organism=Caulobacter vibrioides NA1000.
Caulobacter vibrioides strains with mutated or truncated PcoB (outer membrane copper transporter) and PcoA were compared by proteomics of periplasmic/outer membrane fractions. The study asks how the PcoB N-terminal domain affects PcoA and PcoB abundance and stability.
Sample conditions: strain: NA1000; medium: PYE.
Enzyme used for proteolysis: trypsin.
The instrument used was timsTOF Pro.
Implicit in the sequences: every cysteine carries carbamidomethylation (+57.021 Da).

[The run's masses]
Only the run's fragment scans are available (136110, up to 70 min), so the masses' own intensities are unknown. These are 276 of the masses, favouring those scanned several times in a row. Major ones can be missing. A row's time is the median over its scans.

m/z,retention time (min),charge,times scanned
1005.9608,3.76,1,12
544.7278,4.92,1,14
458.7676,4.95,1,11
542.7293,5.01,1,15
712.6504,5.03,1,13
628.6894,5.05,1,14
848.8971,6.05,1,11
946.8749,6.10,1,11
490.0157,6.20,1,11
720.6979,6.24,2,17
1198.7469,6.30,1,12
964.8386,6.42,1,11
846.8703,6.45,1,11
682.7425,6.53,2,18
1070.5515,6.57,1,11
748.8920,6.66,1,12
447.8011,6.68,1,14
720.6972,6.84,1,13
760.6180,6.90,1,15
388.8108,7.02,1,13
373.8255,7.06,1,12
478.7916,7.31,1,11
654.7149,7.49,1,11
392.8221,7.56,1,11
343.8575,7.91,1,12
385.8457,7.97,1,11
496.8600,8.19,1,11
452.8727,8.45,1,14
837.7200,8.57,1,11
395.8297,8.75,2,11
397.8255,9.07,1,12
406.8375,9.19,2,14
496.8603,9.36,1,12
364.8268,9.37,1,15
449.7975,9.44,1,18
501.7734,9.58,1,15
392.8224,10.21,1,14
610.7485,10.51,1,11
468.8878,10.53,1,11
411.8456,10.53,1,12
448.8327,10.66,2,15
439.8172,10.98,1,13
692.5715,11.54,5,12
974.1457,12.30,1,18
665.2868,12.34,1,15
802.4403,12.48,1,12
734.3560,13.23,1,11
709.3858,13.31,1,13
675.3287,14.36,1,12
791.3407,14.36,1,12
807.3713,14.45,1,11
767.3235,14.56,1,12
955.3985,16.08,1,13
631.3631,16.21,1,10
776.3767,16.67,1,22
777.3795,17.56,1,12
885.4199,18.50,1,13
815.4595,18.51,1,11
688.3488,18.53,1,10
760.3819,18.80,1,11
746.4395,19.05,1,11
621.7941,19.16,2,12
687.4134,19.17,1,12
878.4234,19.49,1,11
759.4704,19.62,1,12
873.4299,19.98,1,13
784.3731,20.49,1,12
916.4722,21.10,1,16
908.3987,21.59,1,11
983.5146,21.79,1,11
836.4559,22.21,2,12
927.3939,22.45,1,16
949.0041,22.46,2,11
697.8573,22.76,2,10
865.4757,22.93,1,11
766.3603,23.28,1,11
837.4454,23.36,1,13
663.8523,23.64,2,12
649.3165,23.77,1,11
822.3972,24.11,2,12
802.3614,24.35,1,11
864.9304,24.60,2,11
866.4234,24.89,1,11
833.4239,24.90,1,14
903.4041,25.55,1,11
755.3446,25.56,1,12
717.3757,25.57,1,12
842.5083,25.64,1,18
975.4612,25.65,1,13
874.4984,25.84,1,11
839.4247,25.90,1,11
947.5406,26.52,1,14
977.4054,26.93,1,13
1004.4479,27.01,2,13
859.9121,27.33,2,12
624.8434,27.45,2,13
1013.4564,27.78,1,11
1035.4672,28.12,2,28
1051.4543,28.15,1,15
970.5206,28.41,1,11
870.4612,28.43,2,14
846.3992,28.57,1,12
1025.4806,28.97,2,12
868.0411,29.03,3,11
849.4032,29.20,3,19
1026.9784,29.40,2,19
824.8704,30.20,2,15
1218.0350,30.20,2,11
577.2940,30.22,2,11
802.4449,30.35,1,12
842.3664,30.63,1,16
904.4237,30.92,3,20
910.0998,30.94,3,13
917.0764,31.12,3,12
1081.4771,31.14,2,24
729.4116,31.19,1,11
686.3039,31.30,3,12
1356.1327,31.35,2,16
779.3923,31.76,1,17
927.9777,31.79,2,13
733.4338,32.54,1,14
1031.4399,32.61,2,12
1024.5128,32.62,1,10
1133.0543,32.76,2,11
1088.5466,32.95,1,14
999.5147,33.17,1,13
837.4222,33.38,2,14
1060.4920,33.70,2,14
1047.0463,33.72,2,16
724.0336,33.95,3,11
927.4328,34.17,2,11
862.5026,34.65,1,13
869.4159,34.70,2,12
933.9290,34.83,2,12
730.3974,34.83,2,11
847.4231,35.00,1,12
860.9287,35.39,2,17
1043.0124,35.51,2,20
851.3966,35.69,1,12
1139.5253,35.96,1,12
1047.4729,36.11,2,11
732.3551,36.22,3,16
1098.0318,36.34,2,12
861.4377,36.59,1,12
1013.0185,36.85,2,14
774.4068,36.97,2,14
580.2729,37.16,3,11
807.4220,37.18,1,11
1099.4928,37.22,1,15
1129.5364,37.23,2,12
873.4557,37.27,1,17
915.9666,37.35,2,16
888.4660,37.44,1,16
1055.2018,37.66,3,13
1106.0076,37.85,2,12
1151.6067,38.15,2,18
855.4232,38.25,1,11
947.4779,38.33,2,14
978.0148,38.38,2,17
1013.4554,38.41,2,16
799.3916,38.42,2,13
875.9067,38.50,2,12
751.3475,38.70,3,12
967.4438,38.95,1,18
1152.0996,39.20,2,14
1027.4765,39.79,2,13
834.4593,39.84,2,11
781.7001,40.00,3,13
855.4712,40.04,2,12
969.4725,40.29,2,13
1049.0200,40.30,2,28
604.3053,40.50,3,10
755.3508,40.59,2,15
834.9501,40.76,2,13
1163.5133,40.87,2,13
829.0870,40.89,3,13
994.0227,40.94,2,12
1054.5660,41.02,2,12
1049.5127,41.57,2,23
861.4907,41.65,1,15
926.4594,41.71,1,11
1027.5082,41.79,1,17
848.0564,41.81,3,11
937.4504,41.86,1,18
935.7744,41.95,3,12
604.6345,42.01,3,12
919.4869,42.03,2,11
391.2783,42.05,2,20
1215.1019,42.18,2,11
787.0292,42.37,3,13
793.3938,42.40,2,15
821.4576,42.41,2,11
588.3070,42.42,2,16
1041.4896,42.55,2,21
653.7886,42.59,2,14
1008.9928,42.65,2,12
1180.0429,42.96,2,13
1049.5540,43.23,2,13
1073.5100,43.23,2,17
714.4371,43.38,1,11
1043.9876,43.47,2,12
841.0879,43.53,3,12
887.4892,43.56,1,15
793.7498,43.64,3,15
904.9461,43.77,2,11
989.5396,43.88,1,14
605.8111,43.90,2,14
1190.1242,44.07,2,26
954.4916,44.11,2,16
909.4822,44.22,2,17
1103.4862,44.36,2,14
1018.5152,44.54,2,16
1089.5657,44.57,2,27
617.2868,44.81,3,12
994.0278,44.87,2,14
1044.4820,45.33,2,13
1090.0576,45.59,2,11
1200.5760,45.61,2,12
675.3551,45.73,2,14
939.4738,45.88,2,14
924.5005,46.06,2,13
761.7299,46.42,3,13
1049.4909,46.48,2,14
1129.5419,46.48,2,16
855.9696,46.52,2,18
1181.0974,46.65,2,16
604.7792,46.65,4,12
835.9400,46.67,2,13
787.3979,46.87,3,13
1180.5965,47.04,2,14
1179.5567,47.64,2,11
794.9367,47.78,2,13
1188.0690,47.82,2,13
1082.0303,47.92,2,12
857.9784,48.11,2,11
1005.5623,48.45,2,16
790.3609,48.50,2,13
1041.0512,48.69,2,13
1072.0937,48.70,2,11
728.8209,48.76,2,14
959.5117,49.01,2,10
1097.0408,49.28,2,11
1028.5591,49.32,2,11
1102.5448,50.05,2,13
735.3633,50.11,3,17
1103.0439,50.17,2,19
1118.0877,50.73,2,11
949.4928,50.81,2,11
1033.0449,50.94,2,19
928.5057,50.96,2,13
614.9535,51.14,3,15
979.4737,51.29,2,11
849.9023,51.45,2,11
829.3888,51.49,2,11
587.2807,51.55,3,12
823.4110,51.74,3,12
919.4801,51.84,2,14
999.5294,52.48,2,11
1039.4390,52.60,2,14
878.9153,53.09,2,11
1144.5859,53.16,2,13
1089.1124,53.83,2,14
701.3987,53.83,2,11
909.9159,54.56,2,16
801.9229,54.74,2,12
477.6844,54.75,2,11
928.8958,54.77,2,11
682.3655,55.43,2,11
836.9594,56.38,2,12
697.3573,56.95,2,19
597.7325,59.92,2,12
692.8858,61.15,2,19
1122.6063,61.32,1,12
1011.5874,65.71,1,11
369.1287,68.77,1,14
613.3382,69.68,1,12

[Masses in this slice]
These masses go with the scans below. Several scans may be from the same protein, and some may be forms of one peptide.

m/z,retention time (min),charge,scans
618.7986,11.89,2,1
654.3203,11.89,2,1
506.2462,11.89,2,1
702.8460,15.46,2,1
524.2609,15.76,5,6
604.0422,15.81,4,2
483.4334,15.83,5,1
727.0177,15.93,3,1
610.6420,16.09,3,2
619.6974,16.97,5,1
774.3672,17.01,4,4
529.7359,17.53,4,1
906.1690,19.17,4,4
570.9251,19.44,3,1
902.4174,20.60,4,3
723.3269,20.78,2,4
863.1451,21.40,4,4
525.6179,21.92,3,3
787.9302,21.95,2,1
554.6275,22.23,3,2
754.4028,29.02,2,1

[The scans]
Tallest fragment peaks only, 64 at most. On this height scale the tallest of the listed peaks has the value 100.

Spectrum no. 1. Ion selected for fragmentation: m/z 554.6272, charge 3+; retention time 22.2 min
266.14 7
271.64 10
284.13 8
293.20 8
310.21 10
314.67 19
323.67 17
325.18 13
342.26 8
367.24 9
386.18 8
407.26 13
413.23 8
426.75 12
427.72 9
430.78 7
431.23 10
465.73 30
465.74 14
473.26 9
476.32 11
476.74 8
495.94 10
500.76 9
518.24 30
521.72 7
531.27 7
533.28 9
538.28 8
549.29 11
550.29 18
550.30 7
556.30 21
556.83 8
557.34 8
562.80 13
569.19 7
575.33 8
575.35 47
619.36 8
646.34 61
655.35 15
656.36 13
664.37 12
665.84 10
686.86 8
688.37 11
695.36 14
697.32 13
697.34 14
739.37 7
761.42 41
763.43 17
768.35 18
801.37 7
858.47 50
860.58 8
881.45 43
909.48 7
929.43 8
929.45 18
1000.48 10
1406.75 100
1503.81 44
Peptide matches:
* SAPPPVLAPADPHAGHK	likely
From: Copper resistance protein B (CCNA_01016, A0A0H3C699), if the peptide is right
Peak annotations: y6++ 323.67, int. PPVL 407.26, y10++ 500.76, y5+ 549.29, int. PPPVLA 575.35, y6+ 646.34, y13++ 655.35, y14-NH3++ 695.36, y9+ 929.45, y10+ 1000.48, y14+ 1406.75, y15+ 1503.81

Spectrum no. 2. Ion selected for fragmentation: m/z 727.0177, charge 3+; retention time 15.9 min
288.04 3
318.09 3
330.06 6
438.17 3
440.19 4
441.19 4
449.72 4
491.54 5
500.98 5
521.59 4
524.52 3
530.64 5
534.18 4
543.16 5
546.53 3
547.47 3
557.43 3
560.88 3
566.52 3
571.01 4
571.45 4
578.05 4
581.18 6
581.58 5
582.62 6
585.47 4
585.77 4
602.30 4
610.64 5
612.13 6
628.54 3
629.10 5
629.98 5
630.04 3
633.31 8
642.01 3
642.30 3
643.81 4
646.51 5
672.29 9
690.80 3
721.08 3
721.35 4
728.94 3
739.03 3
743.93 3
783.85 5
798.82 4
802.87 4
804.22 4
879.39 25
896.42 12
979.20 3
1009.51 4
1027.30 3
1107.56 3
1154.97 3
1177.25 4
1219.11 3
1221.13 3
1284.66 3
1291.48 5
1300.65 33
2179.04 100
Peptide matches:
* AGHHMHHAPPPIPTDHAAER	toss-up
From: Copper resistance protein B (CCNA_01016, A0A0H3C699), if the peptide is right
Peak annotations: b8++ 440.19, b11++ 585.77, b12-H2O++ 633.31, p-NH3+++ 721.35, b8+ 879.39, y8+ 896.42, y9+ 1009.51, y12+ 1300.65, p+ 2179.04

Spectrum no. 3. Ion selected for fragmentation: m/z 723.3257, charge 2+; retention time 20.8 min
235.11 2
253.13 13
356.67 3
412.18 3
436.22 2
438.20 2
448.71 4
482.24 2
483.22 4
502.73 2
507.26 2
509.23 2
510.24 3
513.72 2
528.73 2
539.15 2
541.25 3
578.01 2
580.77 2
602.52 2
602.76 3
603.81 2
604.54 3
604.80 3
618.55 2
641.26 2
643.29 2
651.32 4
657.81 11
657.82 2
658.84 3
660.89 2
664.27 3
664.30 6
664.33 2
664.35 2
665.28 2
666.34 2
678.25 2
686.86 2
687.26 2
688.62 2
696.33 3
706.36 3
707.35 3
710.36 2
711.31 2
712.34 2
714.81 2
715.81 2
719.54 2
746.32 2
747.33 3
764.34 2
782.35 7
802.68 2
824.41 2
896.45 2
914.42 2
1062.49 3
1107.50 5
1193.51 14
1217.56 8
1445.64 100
Peptide matches:
* MPGPEQAAPQADPH	very likely
From: Copper resistance protein B (CCNA_01016, A0A0H3C699)
Peak annotations: y2+ 253.13, int. GPEQ 412.18, int. PGPEQ 509.23, y11++ 580.77, y13++ 657.81, y6+ 664.30, b7+ 711.31, p-NH3++ 714.81, b8-H2O+ 764.34, b8+ 782.35, b12+ 1193.51, y12+ 1217.56, p+ 1445.64

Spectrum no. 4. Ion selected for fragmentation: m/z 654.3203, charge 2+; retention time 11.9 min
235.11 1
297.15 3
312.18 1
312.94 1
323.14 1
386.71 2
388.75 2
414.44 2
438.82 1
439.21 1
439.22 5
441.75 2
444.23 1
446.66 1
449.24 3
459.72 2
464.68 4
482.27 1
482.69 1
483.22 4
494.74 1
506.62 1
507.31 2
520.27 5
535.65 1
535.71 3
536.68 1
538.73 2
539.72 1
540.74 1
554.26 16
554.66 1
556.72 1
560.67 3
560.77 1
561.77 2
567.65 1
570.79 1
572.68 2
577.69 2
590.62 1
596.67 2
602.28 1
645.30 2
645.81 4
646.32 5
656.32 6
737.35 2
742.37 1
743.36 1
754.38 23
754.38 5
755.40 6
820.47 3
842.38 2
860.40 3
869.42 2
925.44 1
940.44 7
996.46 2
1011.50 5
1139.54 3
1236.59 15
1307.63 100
Peptide matches:
* APQAADPHAHHR	near certain
From: Copper resistance protein B (CCNA_01016, A0A0H3C699)
Peak annotations: b3+ 297.15, y2+ 312.18, b5+ 439.22, y3+ 449.24, int. PQAAD 483.22, y4+ 520.27, b6+ 554.26, y10-NH3++ 561.77, p-H2O++ 645.30, p-NH3++ 645.81, p-NH3++ iso1 646.32, y6-NH3+ 737.35, y6+ 754.38, b9-NH3+ 842.38, y7+ 869.42, y8+ 940.44, b10+ 996.46, y9+ 1011.50, y10+ 1139.54, y11+ 1236.59, p+ 1307.63

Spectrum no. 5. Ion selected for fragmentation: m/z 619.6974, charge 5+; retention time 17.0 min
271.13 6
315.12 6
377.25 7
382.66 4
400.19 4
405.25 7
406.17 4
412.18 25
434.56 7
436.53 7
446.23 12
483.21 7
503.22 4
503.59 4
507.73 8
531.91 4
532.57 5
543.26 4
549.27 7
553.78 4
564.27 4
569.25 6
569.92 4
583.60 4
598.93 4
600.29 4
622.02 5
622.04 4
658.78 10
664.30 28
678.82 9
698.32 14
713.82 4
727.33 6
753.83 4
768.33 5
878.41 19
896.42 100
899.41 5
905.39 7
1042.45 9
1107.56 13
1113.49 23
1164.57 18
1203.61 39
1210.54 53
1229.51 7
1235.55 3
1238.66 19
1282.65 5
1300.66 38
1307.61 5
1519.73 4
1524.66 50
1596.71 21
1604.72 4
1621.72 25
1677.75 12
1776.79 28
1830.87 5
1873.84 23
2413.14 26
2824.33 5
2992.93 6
Peptide matches:
* QAAPQADPHAGHHMHHAPPPIPTDHAAER	very likely
From: Copper resistance protein B (CCNA_01016, A0A0H3C699)
Peak annotations: b3+ 271.13, y7++ 400.19, int. PPPI 405.25, int. HHM 406.17, int. PQAD 412.18, y4+ 446.23, y14+++ 503.59, y15+++ 549.27, y10++ 553.78, b17+++ 598.93, b7-H2O+ 664.30, y6+ 698.32, y8-H2O+ 878.41, y8+ 896.42, b9-NH3+ 899.41, y11+ 1203.61, y12-H2O+ 1282.65, y12+ 1300.66, b17-H2O+ 1776.79, b18-H2O+ 1873.84, y22+ 2413.14, y26+ 2824.33

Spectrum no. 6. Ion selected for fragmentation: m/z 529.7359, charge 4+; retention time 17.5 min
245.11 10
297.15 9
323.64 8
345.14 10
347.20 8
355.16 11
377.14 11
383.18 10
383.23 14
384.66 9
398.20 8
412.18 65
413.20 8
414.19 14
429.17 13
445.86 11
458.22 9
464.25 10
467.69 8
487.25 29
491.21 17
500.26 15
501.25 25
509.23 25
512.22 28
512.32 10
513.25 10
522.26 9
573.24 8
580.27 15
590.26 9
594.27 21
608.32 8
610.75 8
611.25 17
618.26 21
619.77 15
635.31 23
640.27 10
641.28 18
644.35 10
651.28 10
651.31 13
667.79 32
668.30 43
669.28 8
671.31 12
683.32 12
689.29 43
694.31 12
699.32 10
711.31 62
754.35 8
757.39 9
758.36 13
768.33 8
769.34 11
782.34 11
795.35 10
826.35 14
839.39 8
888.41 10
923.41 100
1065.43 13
Compared with scan 3, the neutral mass is about 670.28 Da heavier. Recurring here: scan 3's b7+ and b8+. Moved by the same mass: scan 3's y2+ to 923.41 (y8+ here).
Peptide matches:
* MPGPEQAAPQADPHAGHHMH	very likely
From: Copper resistance protein B (CCNA_01016, A0A0H3C699)
Peak annotations: int. APQ 297.15, y6++ 345.14, int. PEQ 355.16, b4+ 383.18, int. GPEQ 412.18, int. PGPEQ 509.23, b5+ 512.22, int. PGPEQA 580.27, y11-NH3++ 610.75, y5+ 618.26, b6+ 640.27, y12++ 667.79, y12++ iso1 668.30, a7+ 683.32, y6+ 689.29, y13-H2O++ 694.31, b7+ 711.31, a8+ 754.35, b16-H2O++ 769.34, b8+ 782.34, y7+ 826.35, y8+ 923.41

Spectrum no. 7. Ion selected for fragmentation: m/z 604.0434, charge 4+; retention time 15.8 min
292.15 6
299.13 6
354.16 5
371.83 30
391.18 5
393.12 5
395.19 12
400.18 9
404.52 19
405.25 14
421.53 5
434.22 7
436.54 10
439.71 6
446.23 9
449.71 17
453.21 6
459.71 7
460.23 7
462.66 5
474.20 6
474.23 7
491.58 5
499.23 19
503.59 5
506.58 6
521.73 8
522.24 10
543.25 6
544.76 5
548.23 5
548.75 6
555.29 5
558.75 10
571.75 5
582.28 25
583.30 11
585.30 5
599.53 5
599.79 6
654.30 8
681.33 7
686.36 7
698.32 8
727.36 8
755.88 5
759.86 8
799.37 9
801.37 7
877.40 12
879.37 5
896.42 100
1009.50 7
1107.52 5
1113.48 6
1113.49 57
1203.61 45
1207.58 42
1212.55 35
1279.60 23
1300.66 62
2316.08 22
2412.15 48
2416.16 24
Relative to scan 5, the neutral mass is about 681.31 Da lighter. Shared peaks include that scan's y4+, y6+, y7++, y8+, y11+, y12+ and y14+++. Shifted by that mass, divided by the ion's charge: scan 5's b17+++ to 371.83 (b10+++ here).
Peptide matches:
* PHAGHHMHHAPPPIPTDHAAER	near certain
From: Copper resistance protein B (CCNA_01016, A0A0H3C699)
Peak annotations: y5++ 292.15, b10+++ 371.83, y7-H2O++ 391.18, y7++ 400.18, int. PPPI 405.25, y12+++ 434.22, b12+++ 436.54, y8-H2O++ 439.71, y4+ 446.23, b8++ 453.21, y14+++ 503.59, b14+++ 506.58, b9++ 521.73, b10-H2O++ 548.23, y5+ 583.30, p-H2O++++ 599.53, p-NH3++++ 599.79, b12++ 654.30, y13++ 686.36, y6+ 698.32, y7+ 799.37, y8+ 896.42, y9+ 1009.50, b10+ 1113.49, y11+ 1203.61, y12+ 1300.66, y21+ 2316.08

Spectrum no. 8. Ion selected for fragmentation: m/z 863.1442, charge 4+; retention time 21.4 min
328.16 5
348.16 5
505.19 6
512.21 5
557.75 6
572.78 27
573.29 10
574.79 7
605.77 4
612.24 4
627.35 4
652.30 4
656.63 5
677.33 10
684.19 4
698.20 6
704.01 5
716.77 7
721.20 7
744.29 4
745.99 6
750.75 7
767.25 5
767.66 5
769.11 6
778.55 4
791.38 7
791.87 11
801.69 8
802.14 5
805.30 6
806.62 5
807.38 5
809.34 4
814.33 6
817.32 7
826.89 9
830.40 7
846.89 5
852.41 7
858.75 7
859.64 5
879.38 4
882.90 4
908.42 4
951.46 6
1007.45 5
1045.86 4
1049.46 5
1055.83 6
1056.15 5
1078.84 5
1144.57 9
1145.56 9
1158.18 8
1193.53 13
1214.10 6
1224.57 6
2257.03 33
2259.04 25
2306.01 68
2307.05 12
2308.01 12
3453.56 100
Peptide matches:
* MPGPEQAAPQADPHAGHHMHHAPPPIPTDHAAE	toss-up
From: Copper resistance protein B (CCNA_01016, A0A0H3C699), if the peptide is right
Peak annotations: b5+ 512.21, y11++ 572.78, y30++++ 791.87, b23+++ 801.69, b17++ 846.89, b10+ 1007.45, b20++ 1049.46, y11+ 1144.57, b12+ 1193.53, y21+ 2257.03, b22+ 2306.01

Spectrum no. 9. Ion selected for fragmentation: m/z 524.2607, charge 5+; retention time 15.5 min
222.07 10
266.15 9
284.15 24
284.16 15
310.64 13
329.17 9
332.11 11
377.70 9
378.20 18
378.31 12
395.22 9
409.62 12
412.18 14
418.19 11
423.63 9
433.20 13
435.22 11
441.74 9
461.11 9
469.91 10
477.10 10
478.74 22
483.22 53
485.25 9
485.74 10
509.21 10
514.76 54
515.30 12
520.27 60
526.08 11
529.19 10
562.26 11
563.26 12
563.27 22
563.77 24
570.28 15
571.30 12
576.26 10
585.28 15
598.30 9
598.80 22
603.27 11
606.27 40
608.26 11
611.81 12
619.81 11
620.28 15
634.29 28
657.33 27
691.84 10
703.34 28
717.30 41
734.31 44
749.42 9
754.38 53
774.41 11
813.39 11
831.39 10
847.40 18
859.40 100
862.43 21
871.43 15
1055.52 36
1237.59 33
Peptide matches:
* HHHHAPAAPVSAPAPQAADPHAHHR	very likely
From: Copper resistance protein B (CCNA_01016, A0A0H3C699)
Peak annotations: int. PAP 266.15, b5++ 310.64, y5++ 329.17, y6++ 377.70, b3+ 412.18, y7++ 435.22, b9++ 478.74, int. HHHA 483.22, y4+ 520.27, y10++ 570.28, b12-H2O++ 598.30, b5+ 620.28, y5+ 657.33, y6+ 754.38, y16++ 831.39, b8+ 859.40, y17-NH3++ 871.43, b10+ 1055.52

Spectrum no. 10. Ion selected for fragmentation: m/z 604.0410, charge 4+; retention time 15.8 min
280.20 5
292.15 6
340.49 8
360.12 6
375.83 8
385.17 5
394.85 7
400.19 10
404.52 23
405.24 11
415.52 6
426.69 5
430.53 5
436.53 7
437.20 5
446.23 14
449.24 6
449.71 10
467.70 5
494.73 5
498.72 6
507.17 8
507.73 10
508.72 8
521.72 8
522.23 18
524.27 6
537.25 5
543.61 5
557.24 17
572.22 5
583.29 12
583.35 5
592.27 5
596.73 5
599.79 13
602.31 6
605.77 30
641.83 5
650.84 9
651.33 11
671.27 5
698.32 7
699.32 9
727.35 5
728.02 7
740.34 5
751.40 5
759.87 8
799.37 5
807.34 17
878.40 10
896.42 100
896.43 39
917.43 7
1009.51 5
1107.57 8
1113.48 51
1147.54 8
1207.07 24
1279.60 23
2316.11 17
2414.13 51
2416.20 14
Same precursor as scan 7 and at about the same time. The peaks in common include that scan's y5+, y5++, y6+, y7+, y7++, y8+, y9+ and y21+.
Peptide matches:
* PHAGHHMHHAPPPIPTDHAAER	near certain
From: Copper resistance protein B (CCNA_01016, A0A0H3C699)
Peak annotations: y5++ 292.15, y7++ 400.19, b12+++ 436.53, y4+ 446.23, b9++ 521.72, int. PTDHA 522.23, int. PIPTD 524.27, b10++ 557.24, y5+ 583.29, p-NH3++++ 599.79, y11++ 602.31, b11++ 605.77, y12-H2O++ 641.83, y12++ 650.84, y6+ 698.32, y7+ 799.37, y8-H2O+ 878.40, y8+ 896.42, y9+ 1009.51, b10+ 1113.48, p++ 1207.07, y21+ 2316.11

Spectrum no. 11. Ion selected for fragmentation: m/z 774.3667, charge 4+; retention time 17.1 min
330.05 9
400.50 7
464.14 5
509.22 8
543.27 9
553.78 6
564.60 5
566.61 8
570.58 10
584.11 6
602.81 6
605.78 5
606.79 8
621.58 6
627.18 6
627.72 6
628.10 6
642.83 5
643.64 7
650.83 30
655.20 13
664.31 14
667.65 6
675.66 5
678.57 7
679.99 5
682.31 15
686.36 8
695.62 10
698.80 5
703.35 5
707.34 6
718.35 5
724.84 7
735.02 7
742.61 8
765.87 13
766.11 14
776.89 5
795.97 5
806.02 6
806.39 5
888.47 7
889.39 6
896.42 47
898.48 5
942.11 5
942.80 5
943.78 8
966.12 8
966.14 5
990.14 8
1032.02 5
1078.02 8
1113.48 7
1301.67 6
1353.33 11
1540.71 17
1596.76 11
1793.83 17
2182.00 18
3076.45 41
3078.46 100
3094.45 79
Peptide matches:
* QAAPQADPHAGHHMHHAPPPIPTDHAAER	very likely
From: Copper resistance protein B (CCNA_01016, A0A0H3C699)
Peak annotations: y10++ 553.78, y12++ 650.83, b7-H2O+ 664.31, b7+ 682.31, y13++ 686.36, b17-NH3++ 889.39, y8+ 896.42, y26+++ 942.11, b21-NH3+ 2182.00, p+ 3094.45

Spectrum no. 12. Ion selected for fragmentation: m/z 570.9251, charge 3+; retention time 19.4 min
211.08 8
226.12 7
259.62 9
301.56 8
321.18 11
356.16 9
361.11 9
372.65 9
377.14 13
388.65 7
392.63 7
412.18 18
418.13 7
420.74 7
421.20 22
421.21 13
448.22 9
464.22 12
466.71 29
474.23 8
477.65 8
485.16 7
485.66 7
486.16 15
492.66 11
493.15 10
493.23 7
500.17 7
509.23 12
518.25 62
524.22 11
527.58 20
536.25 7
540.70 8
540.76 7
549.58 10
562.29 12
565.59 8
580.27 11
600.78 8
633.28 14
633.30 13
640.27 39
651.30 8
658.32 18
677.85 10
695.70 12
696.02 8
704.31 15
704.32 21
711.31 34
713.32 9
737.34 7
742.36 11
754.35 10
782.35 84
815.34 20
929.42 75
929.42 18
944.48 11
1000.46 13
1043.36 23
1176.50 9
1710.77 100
Relative to scan 3, this peptide measures about 265.12 Da heavier. Recurring here: scan 3's b7+ and b8+. Moved by the same mass, divided by the ion's charge: that scan's y2+ to 518.25 (y5+ here), y6+ to 929.42 (y9+ here), y11++ to 713.32 (y14++ here).
Peptide matches:
* MPGPEQAAPQADPHAGH	near certain
From: Copper resistance protein B (CCNA_01016, A0A0H3C699)
Peak annotations: y5++ 259.62, y4+ 421.20, y5+ 518.25, y11++ 536.25, y6+ 633.28, b6+ 640.27, y7+ 704.31, y14-H2O++ 704.32, b7+ 711.31, y14++ 713.32, a8+ 754.35, b8+ 782.35, y8-NH3+ 815.34, y9+ 929.42, y10+ 1000.46, b12-NH3+ 1176.50, p+ 1710.77

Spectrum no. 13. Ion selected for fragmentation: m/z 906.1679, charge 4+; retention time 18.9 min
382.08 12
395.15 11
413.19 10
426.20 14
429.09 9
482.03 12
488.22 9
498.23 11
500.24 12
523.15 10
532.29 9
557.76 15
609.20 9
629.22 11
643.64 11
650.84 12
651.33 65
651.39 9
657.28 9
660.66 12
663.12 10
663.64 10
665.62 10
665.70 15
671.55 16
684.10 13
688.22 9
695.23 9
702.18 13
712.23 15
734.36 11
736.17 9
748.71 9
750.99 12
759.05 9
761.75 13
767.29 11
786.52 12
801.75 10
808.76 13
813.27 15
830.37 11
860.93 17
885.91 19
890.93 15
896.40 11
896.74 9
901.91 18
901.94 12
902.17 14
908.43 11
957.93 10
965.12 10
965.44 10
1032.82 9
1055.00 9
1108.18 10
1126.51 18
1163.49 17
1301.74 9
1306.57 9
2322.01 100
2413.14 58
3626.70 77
Peptide matches:
* M[Oxidation]PGPEQAAPQADPHAGHHMHHAPPPIPTDHAAER	long shot
* MPGPEQAAPQADPHAGHHM[Oxidation]HHAPPPIPTDHAAER	long shot
Same sequence; the site is what is uncertain.
From: Copper resistance protein B (CCNA_01016, A0A0H3C699), if the peptide is right
Peak annotations for the leading candidate: int. PEQA 426.20, y12++ 650.84, b21+++ 750.99, p-NH3++++ 901.91, p-NH3++++ iso1 902.17, y32+++ 1126.51, b13+ 1306.57, b22+ 2322.01, y22+ 2413.14

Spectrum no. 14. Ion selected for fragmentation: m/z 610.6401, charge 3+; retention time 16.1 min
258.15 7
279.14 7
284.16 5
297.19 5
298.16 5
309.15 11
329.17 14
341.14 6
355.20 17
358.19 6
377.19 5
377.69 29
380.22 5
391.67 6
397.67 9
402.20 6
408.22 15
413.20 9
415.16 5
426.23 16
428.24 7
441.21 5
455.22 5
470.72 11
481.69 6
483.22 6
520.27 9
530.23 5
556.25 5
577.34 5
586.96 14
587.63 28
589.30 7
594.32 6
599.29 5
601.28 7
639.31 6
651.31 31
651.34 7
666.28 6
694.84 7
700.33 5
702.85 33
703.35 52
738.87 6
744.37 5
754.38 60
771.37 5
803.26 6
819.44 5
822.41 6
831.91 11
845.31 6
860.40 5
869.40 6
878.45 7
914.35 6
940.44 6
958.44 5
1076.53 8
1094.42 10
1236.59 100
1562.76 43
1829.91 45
Compared with scan 4, this peptide measures about 522.27 Da heavier. Shared peaks include that scan's y4+, y6+, y7+, y8+ and y11+. Shifted by that mass: scan 4's b3+ to 819.44 (b9+ here), b6+ to 1076.53 (b12+ here).
Peptide matches:
* APVSAPAPQAADPHAHHR	near certain
From: Copper resistance protein B (CCNA_01016, A0A0H3C699)
Peak annotations: y5++ 329.17, b4+ 355.20, y6++ 377.69, b5-H2O+ 408.22, b5+ 426.23, y8++ 470.72, int. HAHH 483.22, y4+ 520.27, y17+++ 586.96, b7+ 594.32, y13++ 702.85, y13++ iso1 703.35, y6+ 754.38, b9+ 819.44, y16-H2O++ 822.41, y7+ 869.40, y8+ 940.44, b12+ 1076.53, y11+ 1236.59, y15+ 1562.76, p+ 1829.91

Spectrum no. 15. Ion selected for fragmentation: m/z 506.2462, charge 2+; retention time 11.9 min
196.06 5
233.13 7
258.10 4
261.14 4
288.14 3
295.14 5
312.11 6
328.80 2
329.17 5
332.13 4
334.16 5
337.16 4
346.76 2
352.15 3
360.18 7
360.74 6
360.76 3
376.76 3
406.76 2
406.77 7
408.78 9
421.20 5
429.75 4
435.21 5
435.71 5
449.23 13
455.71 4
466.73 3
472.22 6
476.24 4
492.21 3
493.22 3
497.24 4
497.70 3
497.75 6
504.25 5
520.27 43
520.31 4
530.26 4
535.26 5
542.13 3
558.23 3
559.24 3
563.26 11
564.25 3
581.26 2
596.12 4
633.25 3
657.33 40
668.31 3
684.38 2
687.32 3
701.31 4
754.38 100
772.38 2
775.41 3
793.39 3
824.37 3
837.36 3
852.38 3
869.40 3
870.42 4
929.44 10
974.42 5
Relative to scan 4, the neutral mass is about 296.15 Da lighter. The peaks in common include that scan's y3+, y4+, y6+ and y7+. Moved by the same mass: that scan's b6+ to 258.10 (b3+ here).
Peptide matches:
* AADPHAHHR	near certain
From: Copper resistance protein B (CCNA_01016, A0A0H3C699)
Peak annotations: b3+ 258.10, y5++ 329.17, y7++ 435.21, y7++ iso1 435.71, y3+ 449.23, b5+ 492.21, p-H2O++ 497.24, y4+ 520.27, a6+ 535.26, b6+ 563.26, y5+ 657.33, y6+ 754.38, b8+ 837.36, y7-NH3+ 852.38, y7+ 869.40

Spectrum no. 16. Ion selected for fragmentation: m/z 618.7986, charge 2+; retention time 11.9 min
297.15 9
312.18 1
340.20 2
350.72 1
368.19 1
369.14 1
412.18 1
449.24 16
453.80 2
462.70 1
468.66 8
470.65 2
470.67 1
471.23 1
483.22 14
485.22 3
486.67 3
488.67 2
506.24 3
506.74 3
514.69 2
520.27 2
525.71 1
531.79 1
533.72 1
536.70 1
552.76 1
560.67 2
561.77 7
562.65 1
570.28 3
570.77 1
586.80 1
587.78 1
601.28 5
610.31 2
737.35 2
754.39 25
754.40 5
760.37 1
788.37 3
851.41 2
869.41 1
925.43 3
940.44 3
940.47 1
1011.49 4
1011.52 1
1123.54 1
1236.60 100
Compared with scan 4, the neutral mass is about 71.04 Da lighter. Recurring here: that scan's y2+, y3+, y4+, y6+, y7+, y8+ and y9+. Moved by the same mass: scan 4's b5+ to 368.19 (b4+ here), b6+ to 483.22 (b5+ here), b10+ to 925.43 (b9+ here).
Peptide matches:
* PQAADPHAHHR	near certain
From: Copper resistance protein B (CCNA_01016, A0A0H3C699)
Peak annotations: b3+ 297.15, y2+ 312.18, a4+ 340.20, b4+ 368.19, y3+ 449.24, b5+ 483.22, y9++ 506.24, y9++ iso1 506.74, y4+ 520.27, y10-NH3++ 561.77, y10++ 570.28, y6-NH3+ 737.35, y6+ 754.39, a8+ 760.37, b8+ 788.37, y7-H2O+ 851.41, y7+ 869.41, b9+ 925.43, y8+ 940.44, y9+ 1011.49, p+ 1236.60

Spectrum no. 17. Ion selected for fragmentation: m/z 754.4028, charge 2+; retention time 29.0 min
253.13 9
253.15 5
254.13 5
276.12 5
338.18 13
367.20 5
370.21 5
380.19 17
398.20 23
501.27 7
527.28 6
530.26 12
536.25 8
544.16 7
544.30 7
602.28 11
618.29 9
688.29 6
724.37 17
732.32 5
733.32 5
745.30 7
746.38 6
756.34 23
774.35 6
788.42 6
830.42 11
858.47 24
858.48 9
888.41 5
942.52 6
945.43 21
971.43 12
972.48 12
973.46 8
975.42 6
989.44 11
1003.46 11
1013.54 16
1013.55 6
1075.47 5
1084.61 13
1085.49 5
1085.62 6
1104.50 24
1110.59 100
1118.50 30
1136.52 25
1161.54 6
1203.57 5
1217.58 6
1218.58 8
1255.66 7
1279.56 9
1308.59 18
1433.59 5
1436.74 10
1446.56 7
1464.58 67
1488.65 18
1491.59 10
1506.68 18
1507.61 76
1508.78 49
Peptide matches:
* APASAPPPVLAPADPH	likely
From: Copper resistance protein B (CCNA_01016, A0A0H3C699), if the peptide is right
Peak annotations: y2+ 253.13, a5+ 370.21, b5-H2O+ 380.19, b5+ 398.20, y5+ 536.25, b9+ 788.42, y10+ 1013.54, y11+ 1110.59, b14+ 1255.66, y15+ 1436.74

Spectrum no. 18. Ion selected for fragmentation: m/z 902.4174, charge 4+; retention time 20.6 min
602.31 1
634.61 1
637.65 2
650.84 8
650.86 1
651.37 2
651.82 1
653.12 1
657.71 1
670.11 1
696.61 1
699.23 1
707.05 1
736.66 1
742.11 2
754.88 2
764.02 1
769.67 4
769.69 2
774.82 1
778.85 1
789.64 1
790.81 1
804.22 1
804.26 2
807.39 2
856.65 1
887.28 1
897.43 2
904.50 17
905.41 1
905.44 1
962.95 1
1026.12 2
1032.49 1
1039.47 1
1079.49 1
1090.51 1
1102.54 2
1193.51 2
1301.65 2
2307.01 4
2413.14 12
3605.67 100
Peptide matches:
* MPGPEQ[Deamidated]AAPQADPHAGHHMHHAPPPIPTDHAAER	long shot
* MPGPEQAAPQ[Deamidated]ADPHAGHHMHHAPPPIPTDHAAER	long shot
* MPGPEQAAPQADPHAGHHMHHAPPPIPTDHAAER picked at isotope +1	long shot
From: Copper resistance protein B (CCNA_01016, A0A0H3C699), if the peptide is right
Peak annotations for the leading candidate: y11++ 602.31, y12++ 650.84, y14++ 754.88, b22+++ 769.67, b16++ 778.85, y29+++ 1032.49, b11+ 1079.49, b23-H2O++ 1193.51, b22+ 2307.01, y22+ 2413.14

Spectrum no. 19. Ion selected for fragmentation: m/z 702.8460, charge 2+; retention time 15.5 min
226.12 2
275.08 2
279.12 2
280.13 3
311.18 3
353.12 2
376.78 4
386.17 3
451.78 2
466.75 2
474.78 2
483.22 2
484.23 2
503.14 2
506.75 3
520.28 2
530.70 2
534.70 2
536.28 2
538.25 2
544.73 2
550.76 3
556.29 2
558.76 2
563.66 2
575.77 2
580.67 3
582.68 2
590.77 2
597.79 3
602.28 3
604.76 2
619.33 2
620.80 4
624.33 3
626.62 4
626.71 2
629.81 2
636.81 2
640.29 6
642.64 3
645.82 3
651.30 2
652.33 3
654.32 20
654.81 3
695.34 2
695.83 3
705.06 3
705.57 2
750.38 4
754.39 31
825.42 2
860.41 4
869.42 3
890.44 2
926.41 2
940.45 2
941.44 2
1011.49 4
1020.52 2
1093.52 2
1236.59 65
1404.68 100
Against scan 4, the neutral mass is about 97.05 Da heavier. Shared peaks include that scan's y6+, y7+, y8+, y9+ and y11+. Moved by the same mass: scan 4's b5+ to 536.28 (b6+ here), b6+ to 651.30 (b7+ here), b10+ to 1093.52 (b11+ here).
Peptide matches:
* PAPQAADPHAHHR	near certain
From: Copper resistance protein B (CCNA_01016, A0A0H3C699)
Peak annotations: int. QAAD 386.17, int. HAHH 483.22, b6+ 536.28, b11-H2O++ 538.25, y12-NH3++ 645.82, b7+ 651.30, y12++ 654.32, y6+ 754.39, y7+ 869.42, y8+ 940.45, y8+ iso1 941.44, y9+ 1011.49, b11+ 1093.52, y11+ 1236.59, p+ 1404.68

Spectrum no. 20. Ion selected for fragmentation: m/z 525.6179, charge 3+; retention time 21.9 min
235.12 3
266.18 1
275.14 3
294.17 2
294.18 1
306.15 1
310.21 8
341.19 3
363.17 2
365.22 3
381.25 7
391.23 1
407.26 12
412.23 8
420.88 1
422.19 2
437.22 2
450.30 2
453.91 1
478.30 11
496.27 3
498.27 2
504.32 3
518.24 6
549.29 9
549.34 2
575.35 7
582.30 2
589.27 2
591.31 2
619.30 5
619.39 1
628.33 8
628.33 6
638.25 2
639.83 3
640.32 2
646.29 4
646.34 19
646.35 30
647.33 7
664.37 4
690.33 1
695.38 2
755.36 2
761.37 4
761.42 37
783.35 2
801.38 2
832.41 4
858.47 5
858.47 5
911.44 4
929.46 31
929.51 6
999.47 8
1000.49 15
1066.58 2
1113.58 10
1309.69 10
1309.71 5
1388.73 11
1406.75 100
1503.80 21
Peptide matches:
* APPPVLAPADPHAGHK	near certain
From: Copper resistance protein B (CCNA_01016, A0A0H3C699)
Peak annotations: int. PH 235.12, y5++ 275.14, int. PPV 294.18, int. PHA 306.15, y3+ 341.19, int. PHAG 363.17, int. PVLA 381.25, int. PPPV 391.23, int. PPVL 407.26, y4+ 412.23, int. PPVLA 478.30, int. PPPVL 504.32, y5+ 549.29, int. PVLAPA 549.34, b6+ 575.35, int. PADPHA 589.27, y6+ 646.34, y13-H2O++ 646.35, y14-NH3++ 695.38, y7+ 761.37, y8+ 832.41, y9-H2O+ 911.44, y9+ 929.46, b10+ 929.51, y10+ 1000.49, y11+ 1113.58, y13+ 1309.71, y14-H2O+ 1388.73, y14+ 1406.75, y15+ 1503.80

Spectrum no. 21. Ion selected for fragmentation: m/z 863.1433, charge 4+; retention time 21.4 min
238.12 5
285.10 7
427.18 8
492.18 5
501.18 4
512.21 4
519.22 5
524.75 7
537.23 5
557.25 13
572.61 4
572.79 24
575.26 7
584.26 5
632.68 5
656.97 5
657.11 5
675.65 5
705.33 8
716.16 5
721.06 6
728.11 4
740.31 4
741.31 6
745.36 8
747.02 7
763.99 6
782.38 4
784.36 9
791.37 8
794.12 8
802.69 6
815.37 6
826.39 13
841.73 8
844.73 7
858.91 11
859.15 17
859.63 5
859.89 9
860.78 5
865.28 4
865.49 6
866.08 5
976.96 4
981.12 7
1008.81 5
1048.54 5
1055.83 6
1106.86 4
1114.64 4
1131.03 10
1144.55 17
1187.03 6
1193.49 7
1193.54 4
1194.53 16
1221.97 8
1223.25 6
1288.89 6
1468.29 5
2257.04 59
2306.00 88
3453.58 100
Peptide matches:
* MPGPEQAAPQADPHAGHHMHHAPPPIPTDHAAE	toss-up
From: Copper resistance protein B (CCNA_01016, A0A0H3C699), if the peptide is right
Peak annotations: b5+ 512.21, y11++ 572.79, b14-H2O++ 705.33, y7+ 740.31, b15-NH3++ 741.31, y14++ 745.36, y22+++ 791.37, y32+++ 1106.86, y11+ 1144.55, b12+ 1193.54, y21+ 2257.04, b22+ 2306.00

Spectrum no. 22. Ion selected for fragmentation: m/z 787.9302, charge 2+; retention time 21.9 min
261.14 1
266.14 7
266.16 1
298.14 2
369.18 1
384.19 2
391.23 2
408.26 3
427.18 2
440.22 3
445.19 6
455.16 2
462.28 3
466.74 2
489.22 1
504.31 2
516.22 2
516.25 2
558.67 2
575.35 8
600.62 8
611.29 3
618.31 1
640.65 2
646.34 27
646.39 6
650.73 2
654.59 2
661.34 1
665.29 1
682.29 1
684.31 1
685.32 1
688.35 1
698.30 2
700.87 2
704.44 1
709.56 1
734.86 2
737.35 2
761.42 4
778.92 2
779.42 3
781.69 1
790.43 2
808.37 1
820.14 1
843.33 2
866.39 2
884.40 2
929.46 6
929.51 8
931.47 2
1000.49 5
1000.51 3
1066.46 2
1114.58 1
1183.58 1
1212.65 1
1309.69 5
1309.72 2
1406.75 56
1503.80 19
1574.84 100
The same neutral mass as scan 20, at another charge and at about the same time. Recurring here: scan 20's b6+, b10+, y6+, y9+, y10+, y13+, y14+ and y15+.
Peptide matches:
* APPPVLAPADPHAGHK	near certain
From: Copper resistance protein B (CCNA_01016, A0A0H3C699)
Peak annotations: y2-H2O+ 266.16, int. PPPV 391.23, b5+ 462.28, int. PPPVL 504.31, b6+ 575.35, y6+ 646.34, b7+ 646.39, p-H2O++ 778.92, p-NH3++ 779.42, y9+ 929.46, b10+ 929.51, y10+ 1000.49, y12+ 1212.65, y13+ 1309.69, y14+ 1406.75, y15+ 1503.80, p+ 1574.84

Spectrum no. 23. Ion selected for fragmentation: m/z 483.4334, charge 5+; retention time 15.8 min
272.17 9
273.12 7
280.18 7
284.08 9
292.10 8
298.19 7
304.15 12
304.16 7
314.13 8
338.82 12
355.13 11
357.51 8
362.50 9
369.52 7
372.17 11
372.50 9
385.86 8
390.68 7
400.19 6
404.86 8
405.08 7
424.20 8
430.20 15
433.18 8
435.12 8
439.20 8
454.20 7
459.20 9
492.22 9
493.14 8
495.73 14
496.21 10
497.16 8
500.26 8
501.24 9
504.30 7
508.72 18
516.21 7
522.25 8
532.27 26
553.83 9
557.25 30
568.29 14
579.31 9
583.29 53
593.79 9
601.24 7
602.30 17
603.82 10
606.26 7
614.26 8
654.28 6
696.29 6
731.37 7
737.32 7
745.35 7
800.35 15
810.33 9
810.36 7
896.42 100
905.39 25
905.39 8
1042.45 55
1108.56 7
Same neutral mass as scan 10, in a different charge state and at about the same time. The peaks in common include scan 10's b10++, y5+, y7++, y8+ and y11++.
Peptide matches:
* PHAGHHMHHAPPPIPTDHAAER	very likely
From: Copper resistance protein B (CCNA_01016, A0A0H3C699)
Peak annotations: y2+ 304.16, int. PTD 314.13, y10+++ 369.52, y7++ 400.19, b10++ 557.25, y5+ 583.29, y11-NH3++ 593.79, y11++ 602.30, y8+ 896.42, b8+ 905.39, b9+ 1042.45

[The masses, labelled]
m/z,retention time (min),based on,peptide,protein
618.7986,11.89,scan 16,PQAADPHAHHR,Copper resistance protein B (A0A0H3C699)
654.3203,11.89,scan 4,APQAADPHAHHR,Copper resistance protein B (A0A0H3C699)
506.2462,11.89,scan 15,AADPHAHHR,Copper resistance protein B (A0A0H3C699)
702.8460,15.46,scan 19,PAPQAADPHAHHR,Copper resistance protein B (A0A0H3C699)
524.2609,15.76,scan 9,HHHHAPAAPVSAPAPQAADPHAHHR,Copper resistance protein B (A0A0H3C699)
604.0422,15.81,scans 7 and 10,PHAGHHMHHAPPPIPTDHAAER,Copper resistance protein B (A0A0H3C699)
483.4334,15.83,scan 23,PHAGHHMHHAPPPIPTDHAAER,Copper resistance protein B (A0A0H3C699)
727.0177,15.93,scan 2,AGHHMHHAPPPIPTDHAAER (uncertain),"Copper resistance protein B (A0A0H3C699), if the peptide is right"
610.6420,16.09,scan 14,APVSAPAPQAADPHAHHR,Copper resistance protein B (A0A0H3C699)
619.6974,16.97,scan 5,QAAPQADPHAGHHMHHAPPPIPTDHAAER,Copper resistance protein B (A0A0H3C699)
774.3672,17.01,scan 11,QAAPQADPHAGHHMHHAPPPIPTDHAAER,Copper resistance protein B (A0A0H3C699)
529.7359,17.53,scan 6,MPGPEQAAPQADPHAGHHMH,Copper resistance protein B (A0A0H3C699)
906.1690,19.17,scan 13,M[Oxidation]PGPEQAAPQADPHAGHHMHHAPPPIPTDHAAER (only a guess),"Copper resistance protein B (A0A0H3C699), if the peptide is right"
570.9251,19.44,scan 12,MPGPEQAAPQADPHAGH,Copper resistance protein B (A0A0H3C699)
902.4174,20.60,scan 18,MPGPEQ[Deamidated]AAPQADPHAGHHMHHAPPPIPTDHAAER (only a guess),"Copper resistance protein B (A0A0H3C699), if the peptide is right"
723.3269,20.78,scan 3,MPGPEQAAPQADPH,Copper resistance protein B (A0A0H3C699)
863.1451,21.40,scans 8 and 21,MPGPEQAAPQADPHAGHHMHHAPPPIPTDHAAE (uncertain),"Copper resistance protein B (A0A0H3C699), if the peptide is right"
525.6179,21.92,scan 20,APPPVLAPADPHAGHK,Copper resistance protein B (A0A0H3C699)
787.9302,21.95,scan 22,APPPVLAPADPHAGHK,Copper resistance protein B (A0A0H3C699)
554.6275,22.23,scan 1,SAPPPVLAPADPHAGHK (uncertain),"Copper resistance protein B (A0A0H3C699), if the peptide is right"
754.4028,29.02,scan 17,APASAPPPVLAPADPH (uncertain),"Copper resistance protein B (A0A0H3C699), if the peptide is right"

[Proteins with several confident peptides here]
- Scans 3, 4, 5, 6, 7, 9, 10, 11, 12, 14, 15, 16, 19, 20, 22 and 23: 12 peptides of Copper resistance protein B (CCNA_01016, A0A0H3C699). These scans cover residues 9-33 and 38-87 of its 302 residues. Scans 1, 2, 8, 13, 17, 18 and 21 may belong here too.